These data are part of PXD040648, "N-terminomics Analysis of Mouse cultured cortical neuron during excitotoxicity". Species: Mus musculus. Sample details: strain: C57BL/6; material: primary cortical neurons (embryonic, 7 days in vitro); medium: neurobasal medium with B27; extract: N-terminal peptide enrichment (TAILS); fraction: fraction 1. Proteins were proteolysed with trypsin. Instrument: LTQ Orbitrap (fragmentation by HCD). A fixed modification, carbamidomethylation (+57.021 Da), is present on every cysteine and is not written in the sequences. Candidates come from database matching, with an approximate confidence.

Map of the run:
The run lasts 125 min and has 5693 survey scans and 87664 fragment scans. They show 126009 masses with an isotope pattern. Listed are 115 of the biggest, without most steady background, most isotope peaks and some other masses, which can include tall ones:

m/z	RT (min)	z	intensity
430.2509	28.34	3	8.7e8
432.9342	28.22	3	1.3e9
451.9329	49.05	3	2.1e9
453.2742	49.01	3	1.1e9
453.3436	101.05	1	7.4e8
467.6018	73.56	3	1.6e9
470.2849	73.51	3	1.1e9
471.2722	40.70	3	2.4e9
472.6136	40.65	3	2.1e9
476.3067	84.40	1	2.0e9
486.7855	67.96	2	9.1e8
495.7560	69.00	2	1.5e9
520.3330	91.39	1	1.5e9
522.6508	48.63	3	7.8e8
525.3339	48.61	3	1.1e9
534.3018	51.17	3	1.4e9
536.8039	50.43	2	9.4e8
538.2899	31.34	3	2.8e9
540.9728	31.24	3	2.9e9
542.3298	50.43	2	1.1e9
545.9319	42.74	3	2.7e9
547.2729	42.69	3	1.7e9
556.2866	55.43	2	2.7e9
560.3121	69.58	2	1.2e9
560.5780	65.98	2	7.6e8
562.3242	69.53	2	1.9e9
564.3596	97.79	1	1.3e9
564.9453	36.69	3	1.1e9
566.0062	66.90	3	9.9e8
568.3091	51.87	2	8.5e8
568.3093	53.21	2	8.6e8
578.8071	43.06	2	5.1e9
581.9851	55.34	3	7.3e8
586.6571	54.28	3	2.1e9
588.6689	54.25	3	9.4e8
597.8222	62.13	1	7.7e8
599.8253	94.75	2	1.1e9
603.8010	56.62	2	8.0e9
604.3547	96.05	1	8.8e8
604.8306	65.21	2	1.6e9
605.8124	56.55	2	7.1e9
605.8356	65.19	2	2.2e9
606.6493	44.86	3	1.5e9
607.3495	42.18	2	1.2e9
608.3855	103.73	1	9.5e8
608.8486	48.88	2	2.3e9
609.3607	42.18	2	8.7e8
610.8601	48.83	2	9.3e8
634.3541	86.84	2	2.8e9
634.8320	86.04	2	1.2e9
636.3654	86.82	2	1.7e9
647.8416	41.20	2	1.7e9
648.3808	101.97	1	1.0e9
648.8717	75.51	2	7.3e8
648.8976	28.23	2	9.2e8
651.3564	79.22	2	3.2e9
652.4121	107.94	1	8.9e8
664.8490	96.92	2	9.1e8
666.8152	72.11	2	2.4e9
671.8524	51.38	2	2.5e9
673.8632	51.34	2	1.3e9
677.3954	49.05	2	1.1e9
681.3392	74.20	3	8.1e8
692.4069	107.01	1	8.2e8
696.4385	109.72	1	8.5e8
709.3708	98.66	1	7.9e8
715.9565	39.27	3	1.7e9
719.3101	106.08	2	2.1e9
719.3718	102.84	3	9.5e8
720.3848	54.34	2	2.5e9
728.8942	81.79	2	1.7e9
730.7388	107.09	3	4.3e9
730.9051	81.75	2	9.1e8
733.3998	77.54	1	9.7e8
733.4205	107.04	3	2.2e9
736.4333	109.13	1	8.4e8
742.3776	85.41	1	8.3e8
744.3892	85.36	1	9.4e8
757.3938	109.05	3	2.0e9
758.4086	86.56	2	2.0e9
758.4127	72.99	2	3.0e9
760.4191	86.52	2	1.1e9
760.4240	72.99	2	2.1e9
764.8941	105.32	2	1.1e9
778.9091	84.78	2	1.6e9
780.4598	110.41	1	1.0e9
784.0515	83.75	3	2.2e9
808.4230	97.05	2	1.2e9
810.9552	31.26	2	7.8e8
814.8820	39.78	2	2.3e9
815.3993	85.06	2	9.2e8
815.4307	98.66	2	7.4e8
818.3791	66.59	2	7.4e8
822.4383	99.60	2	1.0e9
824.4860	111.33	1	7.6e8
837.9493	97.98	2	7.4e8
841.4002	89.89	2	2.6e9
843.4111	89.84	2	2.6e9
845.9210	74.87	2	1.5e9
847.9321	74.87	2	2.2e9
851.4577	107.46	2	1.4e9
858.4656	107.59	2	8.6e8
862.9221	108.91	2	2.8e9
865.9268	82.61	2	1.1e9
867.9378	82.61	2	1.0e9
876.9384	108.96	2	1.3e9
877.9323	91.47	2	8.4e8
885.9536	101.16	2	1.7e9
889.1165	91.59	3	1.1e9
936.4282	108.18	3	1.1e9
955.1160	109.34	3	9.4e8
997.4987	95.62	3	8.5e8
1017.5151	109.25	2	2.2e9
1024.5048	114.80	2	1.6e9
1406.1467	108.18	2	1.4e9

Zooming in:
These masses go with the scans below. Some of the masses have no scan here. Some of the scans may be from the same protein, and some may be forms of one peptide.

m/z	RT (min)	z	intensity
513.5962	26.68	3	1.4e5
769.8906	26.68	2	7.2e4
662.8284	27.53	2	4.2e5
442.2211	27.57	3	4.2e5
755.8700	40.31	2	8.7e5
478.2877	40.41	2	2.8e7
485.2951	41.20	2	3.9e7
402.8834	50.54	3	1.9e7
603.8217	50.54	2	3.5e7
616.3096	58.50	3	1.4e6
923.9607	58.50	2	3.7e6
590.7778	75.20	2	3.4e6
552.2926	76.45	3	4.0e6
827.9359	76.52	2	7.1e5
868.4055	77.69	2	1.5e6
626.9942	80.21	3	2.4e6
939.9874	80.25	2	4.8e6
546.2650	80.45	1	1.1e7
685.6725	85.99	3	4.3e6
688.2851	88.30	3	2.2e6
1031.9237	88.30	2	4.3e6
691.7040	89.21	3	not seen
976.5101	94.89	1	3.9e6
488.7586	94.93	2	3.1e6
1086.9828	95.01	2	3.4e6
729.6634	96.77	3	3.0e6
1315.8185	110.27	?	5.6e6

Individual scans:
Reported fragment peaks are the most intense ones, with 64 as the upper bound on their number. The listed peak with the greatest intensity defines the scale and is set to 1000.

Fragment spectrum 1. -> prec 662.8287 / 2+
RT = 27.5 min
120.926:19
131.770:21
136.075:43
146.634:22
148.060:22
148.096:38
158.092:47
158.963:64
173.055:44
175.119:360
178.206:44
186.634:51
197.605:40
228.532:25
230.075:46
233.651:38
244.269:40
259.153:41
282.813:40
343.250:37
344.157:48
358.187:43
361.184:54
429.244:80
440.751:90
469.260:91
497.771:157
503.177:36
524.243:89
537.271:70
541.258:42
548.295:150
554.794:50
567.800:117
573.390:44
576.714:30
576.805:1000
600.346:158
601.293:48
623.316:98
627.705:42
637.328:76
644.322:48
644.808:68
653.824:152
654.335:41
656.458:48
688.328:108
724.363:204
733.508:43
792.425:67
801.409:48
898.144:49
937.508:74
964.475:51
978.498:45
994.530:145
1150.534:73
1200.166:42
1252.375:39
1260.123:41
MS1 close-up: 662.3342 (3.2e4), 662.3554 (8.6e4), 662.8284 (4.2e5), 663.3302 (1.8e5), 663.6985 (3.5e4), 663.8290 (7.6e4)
Ion assignments: 136.075 = Imm-Y, 158.092 = y1-NH3, 173.055 = b2, 175.119 = y1, 230.075 = b3, 344.157 = y3-NH3, 361.184 = y3, 440.751 = y7^2, 469.260 = y8^2, 497.771 = y9^2, 524.243 = y4, 548.295 = y10^2, 567.800 = y11-H2O^2, 576.805 = y11^2, 601.293 = b7, 637.328 = y5, 653.824 = p-H2O^2, 688.328 = b8, 724.363 = y6, 801.409 = b9, 937.508 = y8, 964.475 = b10, 994.530 = y9, 1150.534 = b12
Call: GDGTGGK(me2)SIYGER
Chance of being right: 0.90
Protein: Peptidyl-prolyl cis-trans isomerase B (Ppib, P24369)

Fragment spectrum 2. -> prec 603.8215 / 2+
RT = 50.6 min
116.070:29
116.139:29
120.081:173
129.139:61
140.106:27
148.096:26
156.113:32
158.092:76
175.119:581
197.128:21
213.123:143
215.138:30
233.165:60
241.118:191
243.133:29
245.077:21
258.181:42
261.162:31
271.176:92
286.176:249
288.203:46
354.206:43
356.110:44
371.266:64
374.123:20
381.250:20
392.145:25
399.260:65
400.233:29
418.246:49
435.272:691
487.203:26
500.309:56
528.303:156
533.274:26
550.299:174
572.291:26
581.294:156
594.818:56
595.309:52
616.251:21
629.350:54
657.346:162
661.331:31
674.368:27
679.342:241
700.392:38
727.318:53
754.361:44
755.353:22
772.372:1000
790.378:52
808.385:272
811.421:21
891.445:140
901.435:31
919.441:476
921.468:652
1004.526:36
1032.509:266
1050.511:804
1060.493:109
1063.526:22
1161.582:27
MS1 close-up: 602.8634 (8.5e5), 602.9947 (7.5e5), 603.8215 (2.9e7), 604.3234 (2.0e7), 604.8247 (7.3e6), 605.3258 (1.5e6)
Ion assignments: 120.081 = Imm-F, 129.139 = a1, 158.092 = y1-NH3, 175.119 = y1, 215.138 = int. EL-CO, 233.165 = int. FI-CO, 243.133 = int. EL, 245.077 = int. ED, 258.181 = a2, 261.162 = int. FI, 271.176 = y2-NH3, 286.176 = b2, 288.203 = y2, 371.266 = a3, 381.250 = b3-H2O, 392.145 = int. EDF, 399.260 = b3, 418.246 = y3-NH3, 435.272 = y3, 487.203 = int. LEED, 500.309 = a4, 528.303 = b4, 533.274 = y4-NH3, 550.299 = y4, 594.818 = p-H2O^2, 595.309 = p-NH3^2, 629.350 = a5, 657.346 = b5, 661.331 = y5-H2O, 679.342 = y5, 754.361 = b6-H2O, 755.353 = b6-NH3, 772.372 = b6, 790.378 = y6-H2O, 808.385 = y6, 891.445 = a7, 901.435 = b7-H2O, 919.441 = b7, 921.468 = y7, 1050.511 = y8
Call: (me2)-KELEEDFIR
Chance of being right: 0.85
Protein: Coactosin-like protein (Cotl1, Q9CQI6)

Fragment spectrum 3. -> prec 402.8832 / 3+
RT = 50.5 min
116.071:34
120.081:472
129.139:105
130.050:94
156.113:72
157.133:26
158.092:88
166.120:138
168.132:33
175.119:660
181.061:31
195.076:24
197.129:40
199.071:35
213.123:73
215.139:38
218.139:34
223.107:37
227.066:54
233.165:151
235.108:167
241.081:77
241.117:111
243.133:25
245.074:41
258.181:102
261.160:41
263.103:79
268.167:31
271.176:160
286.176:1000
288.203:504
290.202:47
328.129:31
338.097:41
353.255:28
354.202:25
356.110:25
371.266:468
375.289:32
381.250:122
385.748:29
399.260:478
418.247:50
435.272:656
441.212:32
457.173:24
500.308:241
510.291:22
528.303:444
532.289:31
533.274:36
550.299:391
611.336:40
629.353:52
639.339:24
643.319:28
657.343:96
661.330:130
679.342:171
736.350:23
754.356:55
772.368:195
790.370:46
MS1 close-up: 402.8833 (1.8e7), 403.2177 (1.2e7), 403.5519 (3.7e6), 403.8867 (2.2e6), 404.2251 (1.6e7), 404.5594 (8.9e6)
The same neutral mass as scan 2, in a different charge state and at about the same time. A modification may sit on another residue here, which would move the fragments between the two sites. Shared peaks include that scan's b4, b5, b6, y1, y2, y3, y4 and y5.
Ion assignments: 120.081 = Imm-F, 129.139 = a1, 158.092 = y1-NH3, 175.119 = y1, 215.139 = int. EL-CO, 218.139 = y3^2, 233.165 = int. FI-CO, 235.108 = int. DF-CO, 243.133 = int. EL, 258.181 = a2, 261.160 = int. FI, 263.103 = int. DF, 268.167 = b2-H2O, 271.176 = y2-NH3, 286.176 = b2, 288.203 = y2, 371.266 = a3, 381.250 = b3-H2O, 399.260 = b3, 418.247 = y3-NH3, 435.272 = y3, 500.308 = a4, 510.291 = b4-H2O, 528.303 = b4, 532.289 = y4-H2O, 533.274 = y4-NH3, 550.299 = y4, 629.353 = a5, 639.339 = b5-H2O, 657.343 = b5, 661.330 = y5-H2O, 679.342 = y5, 754.356 = b6-H2O, 772.368 = b6, 790.370 = y6-H2O
Call: K(me2)ELEEDFIR
Chance of being right: 0.90
Protein: Coactosin-like protein (Cotl1, Q9CQI6)

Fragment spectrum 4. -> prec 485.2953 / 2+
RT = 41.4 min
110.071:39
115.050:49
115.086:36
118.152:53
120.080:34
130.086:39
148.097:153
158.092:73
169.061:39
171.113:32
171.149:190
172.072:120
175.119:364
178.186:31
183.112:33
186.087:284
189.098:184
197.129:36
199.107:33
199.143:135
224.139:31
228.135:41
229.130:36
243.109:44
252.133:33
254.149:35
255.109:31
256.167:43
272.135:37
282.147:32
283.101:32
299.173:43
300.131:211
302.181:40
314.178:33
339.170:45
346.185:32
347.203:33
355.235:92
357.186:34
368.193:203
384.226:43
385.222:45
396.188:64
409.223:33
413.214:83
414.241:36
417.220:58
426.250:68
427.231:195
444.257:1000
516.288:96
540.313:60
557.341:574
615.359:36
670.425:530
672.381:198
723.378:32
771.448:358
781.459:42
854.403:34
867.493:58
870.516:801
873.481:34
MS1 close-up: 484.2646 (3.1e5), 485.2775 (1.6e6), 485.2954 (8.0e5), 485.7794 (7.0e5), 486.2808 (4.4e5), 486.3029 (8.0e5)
Ion assignments: 158.092 = y1-NH3, 171.149 = a2, 172.072 = int. GGG, 175.119 = y1, 186.087 = int. AGG, 199.143 = b2, 228.135 = int. VAG, 243.109 = int. AGGG, 256.167 = int. VVG, 272.135 = y3-NH3, 346.185 = y4, 355.235 = b4, 417.220 = y5, 516.288 = y6, 615.359 = y7, 672.381 = y8, 771.448 = y9, 870.516 = y10
Call: (me2)-AVVGVVAGGGR
Chance of being right: 0.90
Protein: Large ribosomal subunit protein uL2 (Rpl8, P62918)

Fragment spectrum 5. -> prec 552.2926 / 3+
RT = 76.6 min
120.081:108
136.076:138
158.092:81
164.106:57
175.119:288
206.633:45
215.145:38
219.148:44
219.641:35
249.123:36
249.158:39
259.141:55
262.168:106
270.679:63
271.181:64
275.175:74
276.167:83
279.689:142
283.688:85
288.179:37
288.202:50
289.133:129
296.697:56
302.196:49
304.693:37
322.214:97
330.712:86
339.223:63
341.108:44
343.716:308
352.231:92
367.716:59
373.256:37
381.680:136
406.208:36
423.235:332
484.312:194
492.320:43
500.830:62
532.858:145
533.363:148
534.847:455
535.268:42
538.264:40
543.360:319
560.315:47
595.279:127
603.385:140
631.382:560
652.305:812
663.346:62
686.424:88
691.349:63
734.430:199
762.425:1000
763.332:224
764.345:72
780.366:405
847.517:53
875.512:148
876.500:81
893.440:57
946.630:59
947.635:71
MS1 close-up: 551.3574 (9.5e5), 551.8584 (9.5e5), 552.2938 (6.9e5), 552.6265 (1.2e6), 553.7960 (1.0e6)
Ion assignments: 120.081 = Imm-F, 158.092 = y1-NH3, 175.119 = y1, 249.123 = int. FT, 259.141 = y2-NH3, 276.167 = y2, 381.680 = y7-H2O^2, 406.208 = y3-NH3, 423.235 = y3, 484.312 = b4, 538.264 = y4, 595.279 = y5, 603.385 = a5, 631.382 = b5, 652.305 = y6, 734.430 = a6, 762.425 = b6, 763.332 = y7-NH3, 780.366 = y7, 847.517 = a7, 875.512 = b7, 893.440 = y8
Call: VIK(me2)DFMIQGGDFTR
Chance of being right: 0.85
Protein: Peptidyl-prolyl cis-trans isomerase B (Ppib, P24369)

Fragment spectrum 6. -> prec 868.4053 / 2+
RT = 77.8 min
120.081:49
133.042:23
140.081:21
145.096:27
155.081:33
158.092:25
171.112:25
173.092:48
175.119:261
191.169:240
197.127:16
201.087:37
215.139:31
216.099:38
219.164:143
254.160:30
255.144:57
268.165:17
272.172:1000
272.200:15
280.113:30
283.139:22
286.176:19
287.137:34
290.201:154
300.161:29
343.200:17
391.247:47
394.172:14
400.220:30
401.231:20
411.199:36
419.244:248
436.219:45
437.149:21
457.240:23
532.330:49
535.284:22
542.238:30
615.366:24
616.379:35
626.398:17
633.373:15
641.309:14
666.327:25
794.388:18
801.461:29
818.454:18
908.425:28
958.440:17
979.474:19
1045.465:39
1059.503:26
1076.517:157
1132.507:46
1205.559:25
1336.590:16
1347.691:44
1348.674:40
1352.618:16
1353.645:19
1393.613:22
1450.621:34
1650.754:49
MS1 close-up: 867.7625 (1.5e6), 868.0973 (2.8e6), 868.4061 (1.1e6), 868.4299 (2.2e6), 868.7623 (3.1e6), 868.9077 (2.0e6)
Ion assignments: 120.081 = Imm-F, 145.096 = a2, 155.081 = b2-H2O, 158.092 = y1-NH3, 173.092 = b2, 175.119 = y1, 268.165 = b3-H2O, 286.176 = b3, 343.200 = b4, 400.220 = b5, 457.240 = b6, 958.440 = y10, 1045.465 = y11, 1132.507 = y12, 1336.590 = y14, 1393.613 = y15, 1450.621 = y16, 1650.754 = y18
Call: (me2)-GSLGGGFSSGGFSGGSFSR
Chance of being right: 0.90
Protein: Keratin, type I cytoskeletal 10 (KRT10, P13645, Homo sapiens) (or a close relative), a common contaminant

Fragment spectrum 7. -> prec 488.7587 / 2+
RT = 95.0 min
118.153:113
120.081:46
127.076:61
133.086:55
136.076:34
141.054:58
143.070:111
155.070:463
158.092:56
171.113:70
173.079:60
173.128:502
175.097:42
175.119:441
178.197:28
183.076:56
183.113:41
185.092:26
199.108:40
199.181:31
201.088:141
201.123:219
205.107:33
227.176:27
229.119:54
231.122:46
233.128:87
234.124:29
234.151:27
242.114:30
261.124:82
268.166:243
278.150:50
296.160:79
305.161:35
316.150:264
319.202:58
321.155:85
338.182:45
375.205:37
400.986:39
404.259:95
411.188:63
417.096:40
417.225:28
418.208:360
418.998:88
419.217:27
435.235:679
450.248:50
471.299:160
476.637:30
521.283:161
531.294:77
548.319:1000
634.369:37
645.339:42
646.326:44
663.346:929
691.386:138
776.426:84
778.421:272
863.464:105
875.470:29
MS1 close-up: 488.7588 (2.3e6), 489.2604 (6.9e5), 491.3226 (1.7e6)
Ion assignments: 136.076 = Imm-Y, 158.092 = y1-NH3, 173.128 = int. SL-CO, 175.119 = y1, 183.076 = b2-H2O, 183.113 = int. SL-H2O, 201.088 = b2, 201.123 = int. SL, 229.119 = int. LD, 233.128 = int. PY-CO, 261.124 = int. PY, 296.160 = b3-H2O, 316.150 = int. SLD, 321.155 = y2-NH3, 338.182 = y2, 411.188 = b4-H2O, 417.225 = y3-H2O, 418.208 = y3-NH3, 435.235 = y3, 531.294 = y4-NH3, 548.319 = y4, 645.339 = y5-H2O, 646.326 = y5-NH3, 663.346 = y5, 776.426 = y6, 863.464 = y7
Call: (ac)-ASLDLPYR
Chance of being right: 0.99
Protein: F-box only protein 41 (Fbxo41, Q6NS60)

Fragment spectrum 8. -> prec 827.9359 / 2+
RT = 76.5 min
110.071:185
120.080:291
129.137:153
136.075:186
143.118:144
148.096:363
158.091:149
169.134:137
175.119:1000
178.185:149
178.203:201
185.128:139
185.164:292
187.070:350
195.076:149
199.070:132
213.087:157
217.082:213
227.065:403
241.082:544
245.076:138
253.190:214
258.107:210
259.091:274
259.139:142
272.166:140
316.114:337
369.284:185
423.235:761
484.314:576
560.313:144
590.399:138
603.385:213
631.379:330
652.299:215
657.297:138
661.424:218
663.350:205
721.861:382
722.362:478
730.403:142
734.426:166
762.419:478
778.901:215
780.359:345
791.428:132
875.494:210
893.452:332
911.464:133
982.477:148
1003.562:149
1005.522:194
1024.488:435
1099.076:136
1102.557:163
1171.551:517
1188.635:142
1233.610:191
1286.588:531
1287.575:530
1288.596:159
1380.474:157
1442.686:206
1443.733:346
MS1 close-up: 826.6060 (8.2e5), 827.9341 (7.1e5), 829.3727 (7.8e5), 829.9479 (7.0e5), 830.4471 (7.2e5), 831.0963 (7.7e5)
The same neutral mass as scan 5, at another charge and at about the same time. Recurring here: scan 5's b5, b6, b7, y1, y3, y6, y7 and y8.
Ion assignments: 120.080 = Imm-F, 158.091 = y1-NH3, 175.119 = y1, 185.164 = a2, 259.139 = y2-NH3, 369.284 = b3, 423.235 = y3, 484.314 = b4, 603.385 = a5, 631.379 = b5, 652.299 = y6, 721.861 = y12^2, 722.362 = y12^2 13C, 734.426 = a6, 762.419 = b6, 780.359 = y7, 875.494 = b7, 893.452 = y8, 1003.562 = b8, 1024.488 = y9, 1171.551 = y10, 1286.588 = y11, 1442.686 = y12
Call: VIK(me2)DFMIQGGDFTR
Chance of being right: 0.90
Protein: Peptidyl-prolyl cis-trans isomerase B (Ppib, P24369)

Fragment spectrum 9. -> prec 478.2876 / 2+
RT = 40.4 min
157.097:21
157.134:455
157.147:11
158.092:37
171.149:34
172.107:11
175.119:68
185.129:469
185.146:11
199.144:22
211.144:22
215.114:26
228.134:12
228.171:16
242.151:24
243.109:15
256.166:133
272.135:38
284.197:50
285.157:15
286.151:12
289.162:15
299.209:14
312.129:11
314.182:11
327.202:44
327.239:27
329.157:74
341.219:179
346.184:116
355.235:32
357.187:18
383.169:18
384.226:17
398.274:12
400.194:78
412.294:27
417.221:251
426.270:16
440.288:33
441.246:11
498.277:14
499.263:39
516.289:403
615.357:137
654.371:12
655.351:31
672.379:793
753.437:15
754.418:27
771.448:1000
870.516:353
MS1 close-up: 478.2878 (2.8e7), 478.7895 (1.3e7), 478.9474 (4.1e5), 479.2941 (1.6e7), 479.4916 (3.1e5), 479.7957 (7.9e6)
Ion assignments: 157.097 = int. VG, 157.134 = a2, 158.092 = y1-NH3, 171.149 = int. VV-CO, 175.119 = y1, 185.129 = b2, 199.144 = int. VV, 215.114 = y2-NH3, 228.134 = int. VAG, 243.109 = int. AGGG, 256.166 = int. VGV, 272.135 = y3-NH3, 284.197 = b3, 285.157 = int. VAGG, 289.162 = y3, 327.202 = int. GVVA, 329.157 = y4-NH3, 341.219 = b4, 346.184 = y4, 355.235 = int. VGVV, 400.194 = y5-NH3, 412.294 = a5, 417.221 = y5, 440.288 = b5, 499.263 = y6-NH3, 516.289 = y6, 615.357 = y7, 655.351 = y8-NH3, 672.379 = y8, 754.418 = y9-NH3, 771.448 = y9
Call: AIVGVVAGGGR
Chance of being right: 0.99
Protein: a variant or close relative of Large ribosomal subunit protein uL2 (Rpl8, P62918)

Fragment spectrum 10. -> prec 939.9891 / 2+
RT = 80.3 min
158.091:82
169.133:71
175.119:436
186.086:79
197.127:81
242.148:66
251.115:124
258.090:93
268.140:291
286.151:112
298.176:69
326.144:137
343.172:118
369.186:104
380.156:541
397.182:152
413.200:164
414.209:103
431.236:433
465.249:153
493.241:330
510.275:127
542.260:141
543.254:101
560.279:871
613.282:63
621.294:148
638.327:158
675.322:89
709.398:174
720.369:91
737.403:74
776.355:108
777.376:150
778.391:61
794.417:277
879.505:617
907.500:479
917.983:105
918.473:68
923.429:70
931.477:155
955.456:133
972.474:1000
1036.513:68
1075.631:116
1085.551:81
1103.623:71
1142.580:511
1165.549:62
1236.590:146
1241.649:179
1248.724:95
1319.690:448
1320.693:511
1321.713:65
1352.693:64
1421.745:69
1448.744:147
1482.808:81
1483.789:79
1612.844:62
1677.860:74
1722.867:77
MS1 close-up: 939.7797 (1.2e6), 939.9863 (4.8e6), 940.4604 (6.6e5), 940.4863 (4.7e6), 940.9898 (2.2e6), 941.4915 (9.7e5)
Ion assignments: 158.091 = y1-NH3, 169.133 = int. PV-CO, 175.119 = y1, 186.086 = int. GQ, 197.127 = int. PV, 242.148 = int. LQ, 251.115 = b2-NH3, 268.140 = b2, 286.151 = y2-NH3, 298.176 = int. PVT, 343.172 = y3-NH3, 369.186 = a3, 380.156 = b3-NH3, 397.182 = b3, 413.200 = int. PVTD, 414.209 = y4-NH3, 431.236 = y4, 493.241 = b4-NH3, 543.254 = y5-NH3, 560.279 = y5, 613.282 = int. PVTDEA, 621.294 = b5-NH3, 638.327 = b5, 720.369 = b6-NH3, 776.355 = y7, 794.417 = b7, 879.505 = a8, 907.500 = b8, 931.477 = p-NH3^2, 955.456 = y9-NH3, 972.474 = y9, 1075.631 = a10, 1085.551 = y10, 1103.623 = b10, 1142.580 = y11, 1241.649 = y12, 1319.690 = b12, 1320.693 = b12 13C, 1352.693 = y13-NH3, 1448.744 = b13
Call: (pyro)-QRELQVGIPVTDEAGQR
Chance of being right: 0.99
Protein: Sideroflexin-3 (Sfxn3, Q91V61)

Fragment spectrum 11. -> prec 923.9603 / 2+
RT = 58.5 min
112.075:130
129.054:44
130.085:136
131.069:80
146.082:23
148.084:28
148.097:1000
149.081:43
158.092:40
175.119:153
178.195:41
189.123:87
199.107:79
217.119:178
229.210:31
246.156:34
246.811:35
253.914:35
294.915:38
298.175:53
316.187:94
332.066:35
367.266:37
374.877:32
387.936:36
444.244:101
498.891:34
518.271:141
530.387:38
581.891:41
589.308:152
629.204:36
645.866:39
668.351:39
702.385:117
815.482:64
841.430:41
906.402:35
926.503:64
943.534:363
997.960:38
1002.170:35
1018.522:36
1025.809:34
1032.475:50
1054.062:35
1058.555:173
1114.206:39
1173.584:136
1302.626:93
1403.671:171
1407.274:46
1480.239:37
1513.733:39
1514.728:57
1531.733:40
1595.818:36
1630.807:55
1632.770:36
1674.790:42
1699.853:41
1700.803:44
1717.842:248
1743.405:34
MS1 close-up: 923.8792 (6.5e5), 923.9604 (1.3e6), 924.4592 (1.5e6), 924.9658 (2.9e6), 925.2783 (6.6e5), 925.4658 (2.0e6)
Ion assignments: 130.085 = b1, 158.092 = y1-NH3, 175.119 = y1, 189.123 = a2, 199.107 = b2-H2O, 217.119 = b2, 246.156 = y2, 298.175 = b3-H2O, 316.187 = b3, 444.244 = b4, 518.271 = y5, 589.308 = y6, 702.385 = y7, 815.482 = y8, 926.503 = y9-NH3, 943.534 = y9, 1058.555 = y10, 1173.584 = y11, 1302.626 = y12, 1403.671 = y13, 1513.733 = y14-H2O, 1514.728 = b14, 1531.733 = y14, 1630.807 = y15, 1700.803 = y16-NH3, 1717.842 = y16
Call: (me2)-TSVQTEDDQLIAGQSAR
Chance of being right: 0.90
Protein: Catenin alpha-2 (Ctnna2, Q61301) (or a close relative)

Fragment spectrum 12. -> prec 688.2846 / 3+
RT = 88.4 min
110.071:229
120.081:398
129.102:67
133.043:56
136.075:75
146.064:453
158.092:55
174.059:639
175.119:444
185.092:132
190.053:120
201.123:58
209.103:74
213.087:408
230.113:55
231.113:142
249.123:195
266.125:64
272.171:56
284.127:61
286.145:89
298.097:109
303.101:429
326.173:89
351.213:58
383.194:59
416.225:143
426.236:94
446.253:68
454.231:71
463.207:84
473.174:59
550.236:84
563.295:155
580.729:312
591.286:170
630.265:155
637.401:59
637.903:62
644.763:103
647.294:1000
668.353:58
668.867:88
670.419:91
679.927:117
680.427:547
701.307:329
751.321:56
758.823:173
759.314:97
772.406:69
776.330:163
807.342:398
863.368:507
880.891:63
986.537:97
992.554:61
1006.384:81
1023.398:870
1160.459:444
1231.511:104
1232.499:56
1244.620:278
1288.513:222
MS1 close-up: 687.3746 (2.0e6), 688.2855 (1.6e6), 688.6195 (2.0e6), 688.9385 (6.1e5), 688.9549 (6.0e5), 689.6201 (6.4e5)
Ion assignments: 110.071 = Imm-H, 120.081 = Imm-F, 133.043 = Imm-C(cam), 146.064 = a1, 158.092 = y1-NH3, 174.059 = b1, 175.119 = y1, 185.092 = int. PS, 209.103 = int. AH, 213.087 = int. PD, 266.125 = int. GAH, 298.097 = int. HC, 303.101 = b2, 326.173 = int. PDL, 383.194 = int. PDLG, 454.231 = int. PDLGA, 463.207 = y3, 550.236 = y4, 580.729 = y9^2, 591.286 = int. PDLGAH, 630.265 = y5-NH3, 644.763 = y11^2, 647.294 = y5, 701.307 = y12^2, 758.823 = y13^2, 759.314 = y6-NH3, 776.330 = y6, 807.342 = y14^2, 863.368 = y7, 880.891 = y15^2, 1006.384 = y8-NH3, 1023.398 = y8, 1160.459 = y9, 1231.511 = y10, 1288.513 = y11
Call: (ac)-MEFPDLGAHCSEPSCQR
Chance of being right: 0.99
Protein: AN1-type zinc finger protein 2B (Zfand2b, Q91X58)

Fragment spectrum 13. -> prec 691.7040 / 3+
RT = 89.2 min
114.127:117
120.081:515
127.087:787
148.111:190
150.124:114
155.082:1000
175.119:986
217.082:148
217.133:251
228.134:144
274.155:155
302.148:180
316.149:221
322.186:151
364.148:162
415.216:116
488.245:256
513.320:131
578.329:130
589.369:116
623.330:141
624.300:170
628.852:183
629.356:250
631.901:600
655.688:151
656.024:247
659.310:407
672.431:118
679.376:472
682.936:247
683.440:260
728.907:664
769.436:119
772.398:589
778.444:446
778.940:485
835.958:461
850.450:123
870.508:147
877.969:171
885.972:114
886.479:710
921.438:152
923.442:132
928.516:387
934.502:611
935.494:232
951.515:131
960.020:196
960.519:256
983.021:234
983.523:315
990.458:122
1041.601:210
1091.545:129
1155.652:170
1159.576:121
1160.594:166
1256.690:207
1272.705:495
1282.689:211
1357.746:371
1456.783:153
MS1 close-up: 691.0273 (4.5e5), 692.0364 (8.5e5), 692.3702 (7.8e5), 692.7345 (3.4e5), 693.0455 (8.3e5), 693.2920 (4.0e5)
Ion assignments: 120.081 = Imm-F, 127.087 = a2, 155.082 = b2, 175.119 = y1, 217.082 = int. TD, 228.134 = int. NL, 274.155 = a3, 302.148 = b3, 316.149 = int. TDV, 364.148 = int. FTD, 415.216 = int. TDVV, 488.245 = y4, 578.329 = y10^2, 628.852 = y11^2, 629.356 = y11^2 13C, 659.310 = y6, 679.376 = y12^2, 728.907 = y13^2, 769.436 = y14-H2O^2, 772.398 = y7, 778.444 = y14^2, 778.940 = y14^2 13C, 835.958 = y15^2, 877.969 = y16-NH3^2, 886.479 = y16^2, 928.516 = y8, 951.515 = y17-NH3^2, 960.020 = y17^2, 960.519 = y17^2 13C, 1041.601 = y9, 1155.652 = y10, 1256.690 = y11, 1357.746 = y12
Call: GPFTDVVTTNLK(me2)LGNPTDR
Chance of being right: 0.90
Protein: Vesicle-associated membrane protein-associated protein B (Vapb, Q9QY76)

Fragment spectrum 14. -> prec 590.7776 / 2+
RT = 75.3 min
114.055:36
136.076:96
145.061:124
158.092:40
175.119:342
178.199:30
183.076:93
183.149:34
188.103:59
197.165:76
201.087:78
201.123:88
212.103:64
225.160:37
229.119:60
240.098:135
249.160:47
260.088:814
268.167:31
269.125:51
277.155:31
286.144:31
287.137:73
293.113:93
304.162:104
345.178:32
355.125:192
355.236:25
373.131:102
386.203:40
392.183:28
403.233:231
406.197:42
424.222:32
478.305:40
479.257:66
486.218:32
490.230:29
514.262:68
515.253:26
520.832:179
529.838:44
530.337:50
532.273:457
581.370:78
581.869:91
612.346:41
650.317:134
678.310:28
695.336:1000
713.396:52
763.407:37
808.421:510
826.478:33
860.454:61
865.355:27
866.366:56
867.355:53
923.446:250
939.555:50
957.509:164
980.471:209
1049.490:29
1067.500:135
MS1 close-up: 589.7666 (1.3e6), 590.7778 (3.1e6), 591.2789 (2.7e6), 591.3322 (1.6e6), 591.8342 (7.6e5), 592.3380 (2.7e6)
Ion assignments: 114.055 = b1, 136.076 = Imm-Y, 145.061 = int. SG, 158.092 = y1-NH3, 175.119 = y1, 183.076 = b2-H2O, 201.087 = b2, 201.123 = int. DL-CO, 229.119 = int. DL, 240.098 = b3-H2O, 249.160 = int. LY-CO, 260.088 = int. SGD, 277.155 = int. LY, 287.137 = y2-NH3, 293.113 = int. YE, 304.162 = y2, 355.125 = b4-H2O, 386.203 = y3-NH3, 392.183 = int. DLY, 403.233 = y3, 406.197 = int. LYE, 486.218 = b5, 514.262 = y4-H2O, 532.273 = y4, 678.310 = y5-NH3, 695.336 = y5, 808.421 = y6, 923.446 = y7, 980.471 = y8, 1049.490 = y9-H2O, 1067.500 = y9
Call: (ac)-ASGDLYEVER
Chance of being right: 0.99
Protein: Chromodomain Y-like protein 2 (Cdyl2, Q9D5D8)

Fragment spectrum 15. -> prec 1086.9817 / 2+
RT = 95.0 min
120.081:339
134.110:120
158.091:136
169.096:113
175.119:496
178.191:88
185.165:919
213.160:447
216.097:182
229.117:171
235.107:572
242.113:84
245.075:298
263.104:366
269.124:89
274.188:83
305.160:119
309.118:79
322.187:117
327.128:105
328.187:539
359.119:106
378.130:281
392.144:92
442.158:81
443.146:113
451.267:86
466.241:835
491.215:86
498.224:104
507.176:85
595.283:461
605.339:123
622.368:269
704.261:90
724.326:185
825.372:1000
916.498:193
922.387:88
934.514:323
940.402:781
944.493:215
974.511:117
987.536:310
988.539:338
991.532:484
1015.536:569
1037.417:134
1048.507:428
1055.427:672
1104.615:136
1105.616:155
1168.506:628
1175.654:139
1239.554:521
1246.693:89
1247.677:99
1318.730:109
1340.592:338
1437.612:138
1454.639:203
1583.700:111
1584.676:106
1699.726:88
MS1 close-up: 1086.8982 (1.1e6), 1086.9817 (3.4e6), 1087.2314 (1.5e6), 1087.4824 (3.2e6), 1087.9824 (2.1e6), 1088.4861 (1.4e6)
Ion assignments: 120.081 = Imm-F, 158.091 = y1-NH3, 175.119 = y1, 185.165 = a2, 213.160 = b2, 216.097 = int. NT, 229.117 = int. ID, 235.107 = int. SF, 245.075 = int. DE, 263.104 = int. DF, 305.160 = y2-NH3, 322.187 = y2, 328.187 = b3, 359.119 = int. DEN, 378.130 = int. DFD, 392.144 = int. FDE, 466.241 = y4, 491.215 = int. IDFD, 507.176 = int. DFDE, 595.283 = y5, 724.326 = y6, 825.372 = y7, 922.387 = y8-H2O, 940.402 = y8, 1037.417 = y9-H2O, 1055.427 = y9, 1168.506 = y10, 1239.554 = y11, 1340.592 = y12, 1437.612 = y13-NH3, 1454.639 = y13
Call: VIDFDENTALDDTEEGSFR
Chance of being right: 0.99
Protein: Reticulocalbin-2 (Rcn2, Q8BP92)

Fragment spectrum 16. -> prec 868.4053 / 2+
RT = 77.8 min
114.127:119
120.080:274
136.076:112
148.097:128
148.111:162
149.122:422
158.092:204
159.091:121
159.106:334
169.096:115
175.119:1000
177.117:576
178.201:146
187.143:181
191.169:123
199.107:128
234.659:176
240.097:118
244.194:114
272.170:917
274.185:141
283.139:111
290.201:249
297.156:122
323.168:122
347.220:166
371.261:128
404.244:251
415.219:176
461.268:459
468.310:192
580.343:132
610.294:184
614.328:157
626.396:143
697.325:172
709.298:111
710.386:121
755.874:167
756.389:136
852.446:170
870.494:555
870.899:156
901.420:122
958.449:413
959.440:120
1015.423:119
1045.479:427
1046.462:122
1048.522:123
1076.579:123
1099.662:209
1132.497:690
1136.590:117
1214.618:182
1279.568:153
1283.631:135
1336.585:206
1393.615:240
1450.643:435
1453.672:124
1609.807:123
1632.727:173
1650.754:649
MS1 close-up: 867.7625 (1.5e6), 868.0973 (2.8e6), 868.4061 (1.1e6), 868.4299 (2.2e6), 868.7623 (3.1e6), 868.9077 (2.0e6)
Same precursor as scan 6 and at about the same time. Shared peaks include scan 6's y1, y10, y11, y12, y14, y15, y16 and y18.
Ion assignments: 120.080 = Imm-F, 158.092 = y1-NH3, 175.119 = y1, 610.294 = y6, 697.325 = y7, 901.420 = y9, 958.449 = y10, 1045.479 = y11, 1132.497 = y12, 1279.568 = y13, 1336.585 = y14, 1393.615 = y15, 1450.643 = y16, 1632.727 = y18-H2O, 1650.754 = y18
Call: (me2)-GSLGGGFSSGGFSGGSFSR
Chance of being right: 0.90
Protein: Keratin, type I cytoskeletal 10 (KRT10, P13645, Homo sapiens) (or a close relative), a common contaminant

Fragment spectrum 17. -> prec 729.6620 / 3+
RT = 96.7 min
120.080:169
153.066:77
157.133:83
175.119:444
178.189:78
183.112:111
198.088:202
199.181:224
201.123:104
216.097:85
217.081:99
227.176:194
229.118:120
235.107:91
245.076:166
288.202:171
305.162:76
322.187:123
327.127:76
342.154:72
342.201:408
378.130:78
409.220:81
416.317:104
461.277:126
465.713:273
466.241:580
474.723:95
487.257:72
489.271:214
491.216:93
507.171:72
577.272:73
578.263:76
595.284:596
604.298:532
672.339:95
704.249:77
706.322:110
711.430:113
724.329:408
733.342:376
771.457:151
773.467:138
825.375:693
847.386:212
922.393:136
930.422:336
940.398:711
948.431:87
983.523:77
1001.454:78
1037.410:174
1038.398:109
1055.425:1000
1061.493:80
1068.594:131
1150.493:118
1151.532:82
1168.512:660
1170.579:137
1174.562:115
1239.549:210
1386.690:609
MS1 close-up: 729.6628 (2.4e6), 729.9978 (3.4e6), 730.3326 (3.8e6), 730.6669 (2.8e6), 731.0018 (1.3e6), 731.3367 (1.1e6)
Ion assignments: none
Call: unassigned

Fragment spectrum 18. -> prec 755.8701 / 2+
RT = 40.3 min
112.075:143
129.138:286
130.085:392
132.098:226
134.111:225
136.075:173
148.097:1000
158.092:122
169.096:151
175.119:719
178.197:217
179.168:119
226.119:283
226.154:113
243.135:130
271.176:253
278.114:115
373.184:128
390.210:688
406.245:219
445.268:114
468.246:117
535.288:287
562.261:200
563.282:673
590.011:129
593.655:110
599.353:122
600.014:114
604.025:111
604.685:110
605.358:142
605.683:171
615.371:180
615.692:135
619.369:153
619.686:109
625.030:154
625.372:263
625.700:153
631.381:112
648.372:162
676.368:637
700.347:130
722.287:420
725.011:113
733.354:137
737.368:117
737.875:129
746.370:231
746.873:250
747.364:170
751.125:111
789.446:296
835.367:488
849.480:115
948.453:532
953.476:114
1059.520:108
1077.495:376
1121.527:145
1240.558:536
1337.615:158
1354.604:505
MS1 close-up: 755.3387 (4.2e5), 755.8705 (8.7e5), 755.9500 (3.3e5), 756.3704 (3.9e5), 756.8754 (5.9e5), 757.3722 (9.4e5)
Ion assignments: 129.138 = a1, 136.075 = Imm-Y, 158.092 = y1-NH3, 175.119 = y1, 243.135 = int. EL, 271.176 = b2, 278.114 = int. NY, 373.184 = y3-NH3, 390.210 = y3, 406.245 = a3, 535.288 = a4, 562.261 = y5, 563.282 = b4, 648.372 = a5, 676.368 = b5, 722.287 = y6, 746.873 = p-H2O^2, 747.364 = p-NH3^2, 789.446 = b6, 835.367 = y7, 948.453 = y8, 1077.495 = y9, 1121.527 = b9, 1240.558 = y10, 1354.604 = y11
Call: K(me2)NYELLCGDNTR
Chance of being right: 0.75
Alternative assignments: (me2)-KNYELLCGDNTR, 0.15
Too few site-determining ions to place the modification firmly.
Protein: Serotransferrin (TF, Q29443, Bos taurus), a common contaminant

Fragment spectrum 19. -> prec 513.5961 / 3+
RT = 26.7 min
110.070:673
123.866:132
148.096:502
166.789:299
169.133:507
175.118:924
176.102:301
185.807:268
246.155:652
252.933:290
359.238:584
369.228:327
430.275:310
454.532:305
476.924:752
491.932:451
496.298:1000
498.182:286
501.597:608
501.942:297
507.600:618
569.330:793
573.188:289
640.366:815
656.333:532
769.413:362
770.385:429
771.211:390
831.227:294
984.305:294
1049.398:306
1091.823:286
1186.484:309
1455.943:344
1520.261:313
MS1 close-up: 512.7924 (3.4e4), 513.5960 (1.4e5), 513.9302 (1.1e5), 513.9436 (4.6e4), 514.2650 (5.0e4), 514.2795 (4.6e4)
Ion assignments: 110.070 = Imm-H, 175.118 = y1, 246.155 = y2, 359.238 = y3, 496.298 = y4, 507.600 = p-H2O^3, 569.330 = b5, 640.366 = b6, 656.333 = y5, 769.413 = b7, 770.385 = y6
Call: K(me2)PVTDAENCHLAR
Chance of being right: 0.85
Protein: Serotransferrin (TF, Q29443, Bos taurus), a common contaminant

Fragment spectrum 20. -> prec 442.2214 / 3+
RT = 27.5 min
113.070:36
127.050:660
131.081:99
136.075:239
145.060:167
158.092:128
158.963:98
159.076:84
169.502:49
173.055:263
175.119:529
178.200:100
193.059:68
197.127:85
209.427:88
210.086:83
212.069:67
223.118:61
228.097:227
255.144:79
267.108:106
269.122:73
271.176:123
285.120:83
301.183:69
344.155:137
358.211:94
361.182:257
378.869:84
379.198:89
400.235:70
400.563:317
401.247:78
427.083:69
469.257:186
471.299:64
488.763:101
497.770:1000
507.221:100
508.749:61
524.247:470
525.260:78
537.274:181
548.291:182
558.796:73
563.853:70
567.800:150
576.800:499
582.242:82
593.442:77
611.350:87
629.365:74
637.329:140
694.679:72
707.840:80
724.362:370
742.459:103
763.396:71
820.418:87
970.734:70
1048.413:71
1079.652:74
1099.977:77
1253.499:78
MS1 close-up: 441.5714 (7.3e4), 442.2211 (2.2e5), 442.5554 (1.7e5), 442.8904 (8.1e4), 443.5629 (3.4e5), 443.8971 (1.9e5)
Same neutral mass as scan 1, in a different charge state and at about the same time. The peaks in common include scan 1's y3, y4, y5, y6, y8^2, y9^2, y10^2 and y11^2.
Ion assignments: 131.081 = int. GT-CO, 136.075 = Imm-Y, 145.060 = a2, 158.092 = y1-NH3, 159.076 = int. GT, 173.055 = b2, 175.119 = y1, 212.069 = b3-H2O, 271.176 = int. GGK(me2), 344.155 = y3-NH3, 358.211 = int. GGK(me2)S, 361.182 = y3, 469.257 = y8^2, 488.763 = y9-H2O^2, 497.770 = y9^2, 507.221 = y4-NH3, 524.247 = y4, 548.291 = y10^2, 567.800 = y11-H2O^2, 576.800 = y11^2, 637.329 = y5, 724.362 = y6
Call: GDGTGGK(me2)SIYGER
Chance of being right: 0.90
Protein: Peptidyl-prolyl cis-trans isomerase B (Ppib, P24369)

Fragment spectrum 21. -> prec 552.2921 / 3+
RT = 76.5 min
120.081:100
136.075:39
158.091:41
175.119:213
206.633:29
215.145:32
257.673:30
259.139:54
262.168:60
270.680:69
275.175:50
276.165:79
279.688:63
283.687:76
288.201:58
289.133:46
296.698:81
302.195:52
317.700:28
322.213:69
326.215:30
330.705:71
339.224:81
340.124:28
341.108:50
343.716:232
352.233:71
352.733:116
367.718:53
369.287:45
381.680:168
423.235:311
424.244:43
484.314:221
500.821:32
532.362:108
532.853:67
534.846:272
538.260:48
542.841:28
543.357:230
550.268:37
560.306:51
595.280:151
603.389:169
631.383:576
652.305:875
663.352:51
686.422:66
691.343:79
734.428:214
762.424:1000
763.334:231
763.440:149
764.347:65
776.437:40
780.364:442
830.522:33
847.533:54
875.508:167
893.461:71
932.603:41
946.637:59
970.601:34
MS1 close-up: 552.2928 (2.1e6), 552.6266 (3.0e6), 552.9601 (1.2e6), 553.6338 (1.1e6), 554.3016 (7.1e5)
The same precursor as scan 5 and at about the same time. The peaks in common include that scan's b7, y1, y2, y3, y4, y5, y6 and y7.
Ion assignments: 120.081 = Imm-F, 158.091 = y1-NH3, 175.119 = y1, 259.139 = y2-NH3, 276.165 = y2, 369.287 = b3, 381.680 = y7-H2O^2, 423.235 = y3, 484.314 = b4, 538.260 = y4, 550.268 = int. K(me2)DFM, 595.280 = y5, 603.389 = a5, 631.383 = b5, 652.305 = y6, 734.428 = a6, 762.424 = b6, 763.334 = y7-NH3, 780.364 = y7, 875.508 = b7
Call: VIK(me2)DFMIQGGDFTR
Chance of being right: 0.85
Protein: Peptidyl-prolyl cis-trans isomerase B (Ppib, P24369)

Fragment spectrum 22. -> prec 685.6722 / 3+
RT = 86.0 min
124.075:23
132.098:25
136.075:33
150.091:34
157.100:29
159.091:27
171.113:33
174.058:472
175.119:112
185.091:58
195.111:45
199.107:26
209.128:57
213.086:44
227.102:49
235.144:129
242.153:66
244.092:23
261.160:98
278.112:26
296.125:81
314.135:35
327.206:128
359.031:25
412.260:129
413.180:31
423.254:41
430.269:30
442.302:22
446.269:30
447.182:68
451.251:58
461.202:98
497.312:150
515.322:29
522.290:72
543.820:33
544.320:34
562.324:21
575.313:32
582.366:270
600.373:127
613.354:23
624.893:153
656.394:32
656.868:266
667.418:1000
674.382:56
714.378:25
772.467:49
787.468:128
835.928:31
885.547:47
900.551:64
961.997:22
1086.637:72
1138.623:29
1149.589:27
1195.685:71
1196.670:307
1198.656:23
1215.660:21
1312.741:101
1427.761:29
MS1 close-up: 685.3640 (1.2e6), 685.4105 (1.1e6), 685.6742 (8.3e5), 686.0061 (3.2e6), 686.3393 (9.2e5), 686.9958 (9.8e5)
Ion assignments: 159.091 = Imm-W, 175.119 = y1, 185.091 = a2, 213.086 = b2, 296.125 = b3-H2O, 314.135 = b3, 413.180 = int. PEW, 446.269 = y3, 543.820 = y8^2, 544.320 = y8^2 13C, 575.313 = y4, 656.868 = y10^2, 674.382 = y5, 714.378 = y11^2, 787.468 = y6, 835.928 = y13^2, 900.551 = y7, 961.997 = y16-NH3^2, 1086.637 = y8, 1198.656 = y9-NH3, 1215.660 = y9, 1312.741 = y10, 1427.761 = y11
Call: DPTANEDPEWILVEK(me2)DR
Chance of being right: 0.90
Protein: Reticulocalbin-2 (Rcn2, Q8BP92)

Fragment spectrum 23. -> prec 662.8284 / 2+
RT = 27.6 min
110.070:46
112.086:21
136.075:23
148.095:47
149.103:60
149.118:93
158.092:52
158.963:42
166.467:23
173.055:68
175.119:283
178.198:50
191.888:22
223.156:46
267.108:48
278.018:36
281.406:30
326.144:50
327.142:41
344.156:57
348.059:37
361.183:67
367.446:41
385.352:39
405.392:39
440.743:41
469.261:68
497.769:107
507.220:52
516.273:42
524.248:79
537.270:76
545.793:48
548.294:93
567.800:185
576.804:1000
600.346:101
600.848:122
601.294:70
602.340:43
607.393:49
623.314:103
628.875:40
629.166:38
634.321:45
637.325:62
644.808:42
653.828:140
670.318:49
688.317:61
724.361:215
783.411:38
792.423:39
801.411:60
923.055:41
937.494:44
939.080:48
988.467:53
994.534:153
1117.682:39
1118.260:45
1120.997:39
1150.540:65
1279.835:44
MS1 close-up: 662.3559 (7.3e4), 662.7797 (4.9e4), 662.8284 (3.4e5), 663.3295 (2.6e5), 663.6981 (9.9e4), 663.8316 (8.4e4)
Same neutral mass as scan 20, in a different charge state and at about the same time. The peaks in common include that scan's y3, y4, y5, y6, y8^2, y9^2, y10^2 and y11^2.
Ion assignments: 112.086 = Imm-R-NH3, 136.075 = Imm-Y, 158.092 = y1-NH3, 173.055 = b2, 175.119 = y1, 344.156 = y3-NH3, 361.183 = y3, 440.743 = y7^2, 469.261 = y8^2, 497.769 = y9^2, 507.220 = y4-NH3, 524.248 = y4, 548.294 = y10^2, 567.800 = y11-H2O^2, 576.804 = y11^2, 601.294 = b7, 634.321 = y12^2, 637.325 = y5, 653.828 = p-H2O^2, 670.318 = b8-H2O, 688.317 = b8, 724.361 = y6, 801.411 = b9, 994.534 = y9, 1150.540 = b12
Call: GDGTGGK(me2)SIYGER
Chance of being right: 0.90
Protein: Peptidyl-prolyl cis-trans isomerase B (Ppib, P24369)

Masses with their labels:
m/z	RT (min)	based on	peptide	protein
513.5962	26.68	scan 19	K(me2)PVTDAENCHLAR	TF of Bos taurus, a contaminant
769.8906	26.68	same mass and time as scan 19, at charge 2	K(me2)PVTDAENCHLAR	TF of Bos taurus, a contaminant
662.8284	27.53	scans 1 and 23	GDGTGGK(me2)SIYGER	Ppib
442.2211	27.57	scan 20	GDGTGGK(me2)SIYGER	Ppib
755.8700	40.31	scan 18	K(me2)NYELLCGDNTR (site uncertain)	TF of Bos taurus, a contaminant
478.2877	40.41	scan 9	AIVGVVAGGGR	a variant or close relative of Rpl8
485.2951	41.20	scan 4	(me2)-AVVGVVAGGGR	Rpl8
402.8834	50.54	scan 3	K(me2)ELEEDFIR	Cotl1
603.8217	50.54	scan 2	(me2)-KELEEDFIR	Cotl1
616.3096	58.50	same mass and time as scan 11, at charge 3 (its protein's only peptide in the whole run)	(me2)-TSVQTEDDQLIAGQSAR	Ctnna2 (or a close relative) (rests on one peptide)
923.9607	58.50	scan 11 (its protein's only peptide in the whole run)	(me2)-TSVQTEDDQLIAGQSAR	Ctnna2 (or a close relative) (rests on one peptide)
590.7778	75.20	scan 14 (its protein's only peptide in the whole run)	(ac)-ASGDLYEVER	Cdyl2 (rests on one peptide)
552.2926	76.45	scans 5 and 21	VIK(me2)DFMIQGGDFTR	Ppib
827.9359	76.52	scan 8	VIK(me2)DFMIQGGDFTR	Ppib
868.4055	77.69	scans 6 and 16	(me2)-GSLGGGFSSGGFSGGSFSR	KRT10 of Homo sapiens (or a close relative), a contaminant
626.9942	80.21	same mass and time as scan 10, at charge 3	(pyro)-QRELQVGIPVTDEAGQR	Sfxn3
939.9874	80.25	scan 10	(pyro)-QRELQVGIPVTDEAGQR	Sfxn3
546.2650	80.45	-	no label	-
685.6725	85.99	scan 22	DPTANEDPEWILVEK(me2)DR	Rcn2
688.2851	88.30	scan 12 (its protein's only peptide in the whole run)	(ac)-MEFPDLGAHCSEPSCQR	Zfand2b (rests on one peptide)
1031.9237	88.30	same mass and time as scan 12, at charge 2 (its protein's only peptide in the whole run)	(ac)-MEFPDLGAHCSEPSCQR	Zfand2b (rests on one peptide)
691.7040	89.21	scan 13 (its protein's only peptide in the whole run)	GPFTDVVTTNLK(me2)LGNPTDR	Vapb (rests on one peptide)
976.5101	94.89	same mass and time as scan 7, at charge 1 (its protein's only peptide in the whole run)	(ac)-ASLDLPYR	Fbxo41 (rests on one peptide)
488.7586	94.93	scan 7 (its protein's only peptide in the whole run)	(ac)-ASLDLPYR	Fbxo41 (rests on one peptide)
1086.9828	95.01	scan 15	VIDFDENTALDDTEEGSFR	Rcn2
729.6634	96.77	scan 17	no label	-
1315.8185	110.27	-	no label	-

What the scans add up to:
- Scans 1, 5, 8, 20, 21 and 23: 2 peptides of Peptidyl-prolyl cis-trans isomerase B (Ppib, P24369). These scans cover residues 96-122 of its 216 residues.
- Scans 4 and 9: 2 peptides of Large ribosomal subunit protein uL2 (Rpl8, P62918) or of its close relatives.
- Scans 15 and 22: 2 peptides of Reticulocalbin-2 (Rcn2, Q8BP92). These scans cover residues 133-151 and 221-237 of its 320 residues.
- Scans 18 and 19: 2 peptides of Serotransferrin (TF, Q29443, Bos taurus), a common contaminant. These scans cover residues 244-255 and 595-607 of its 704 residues.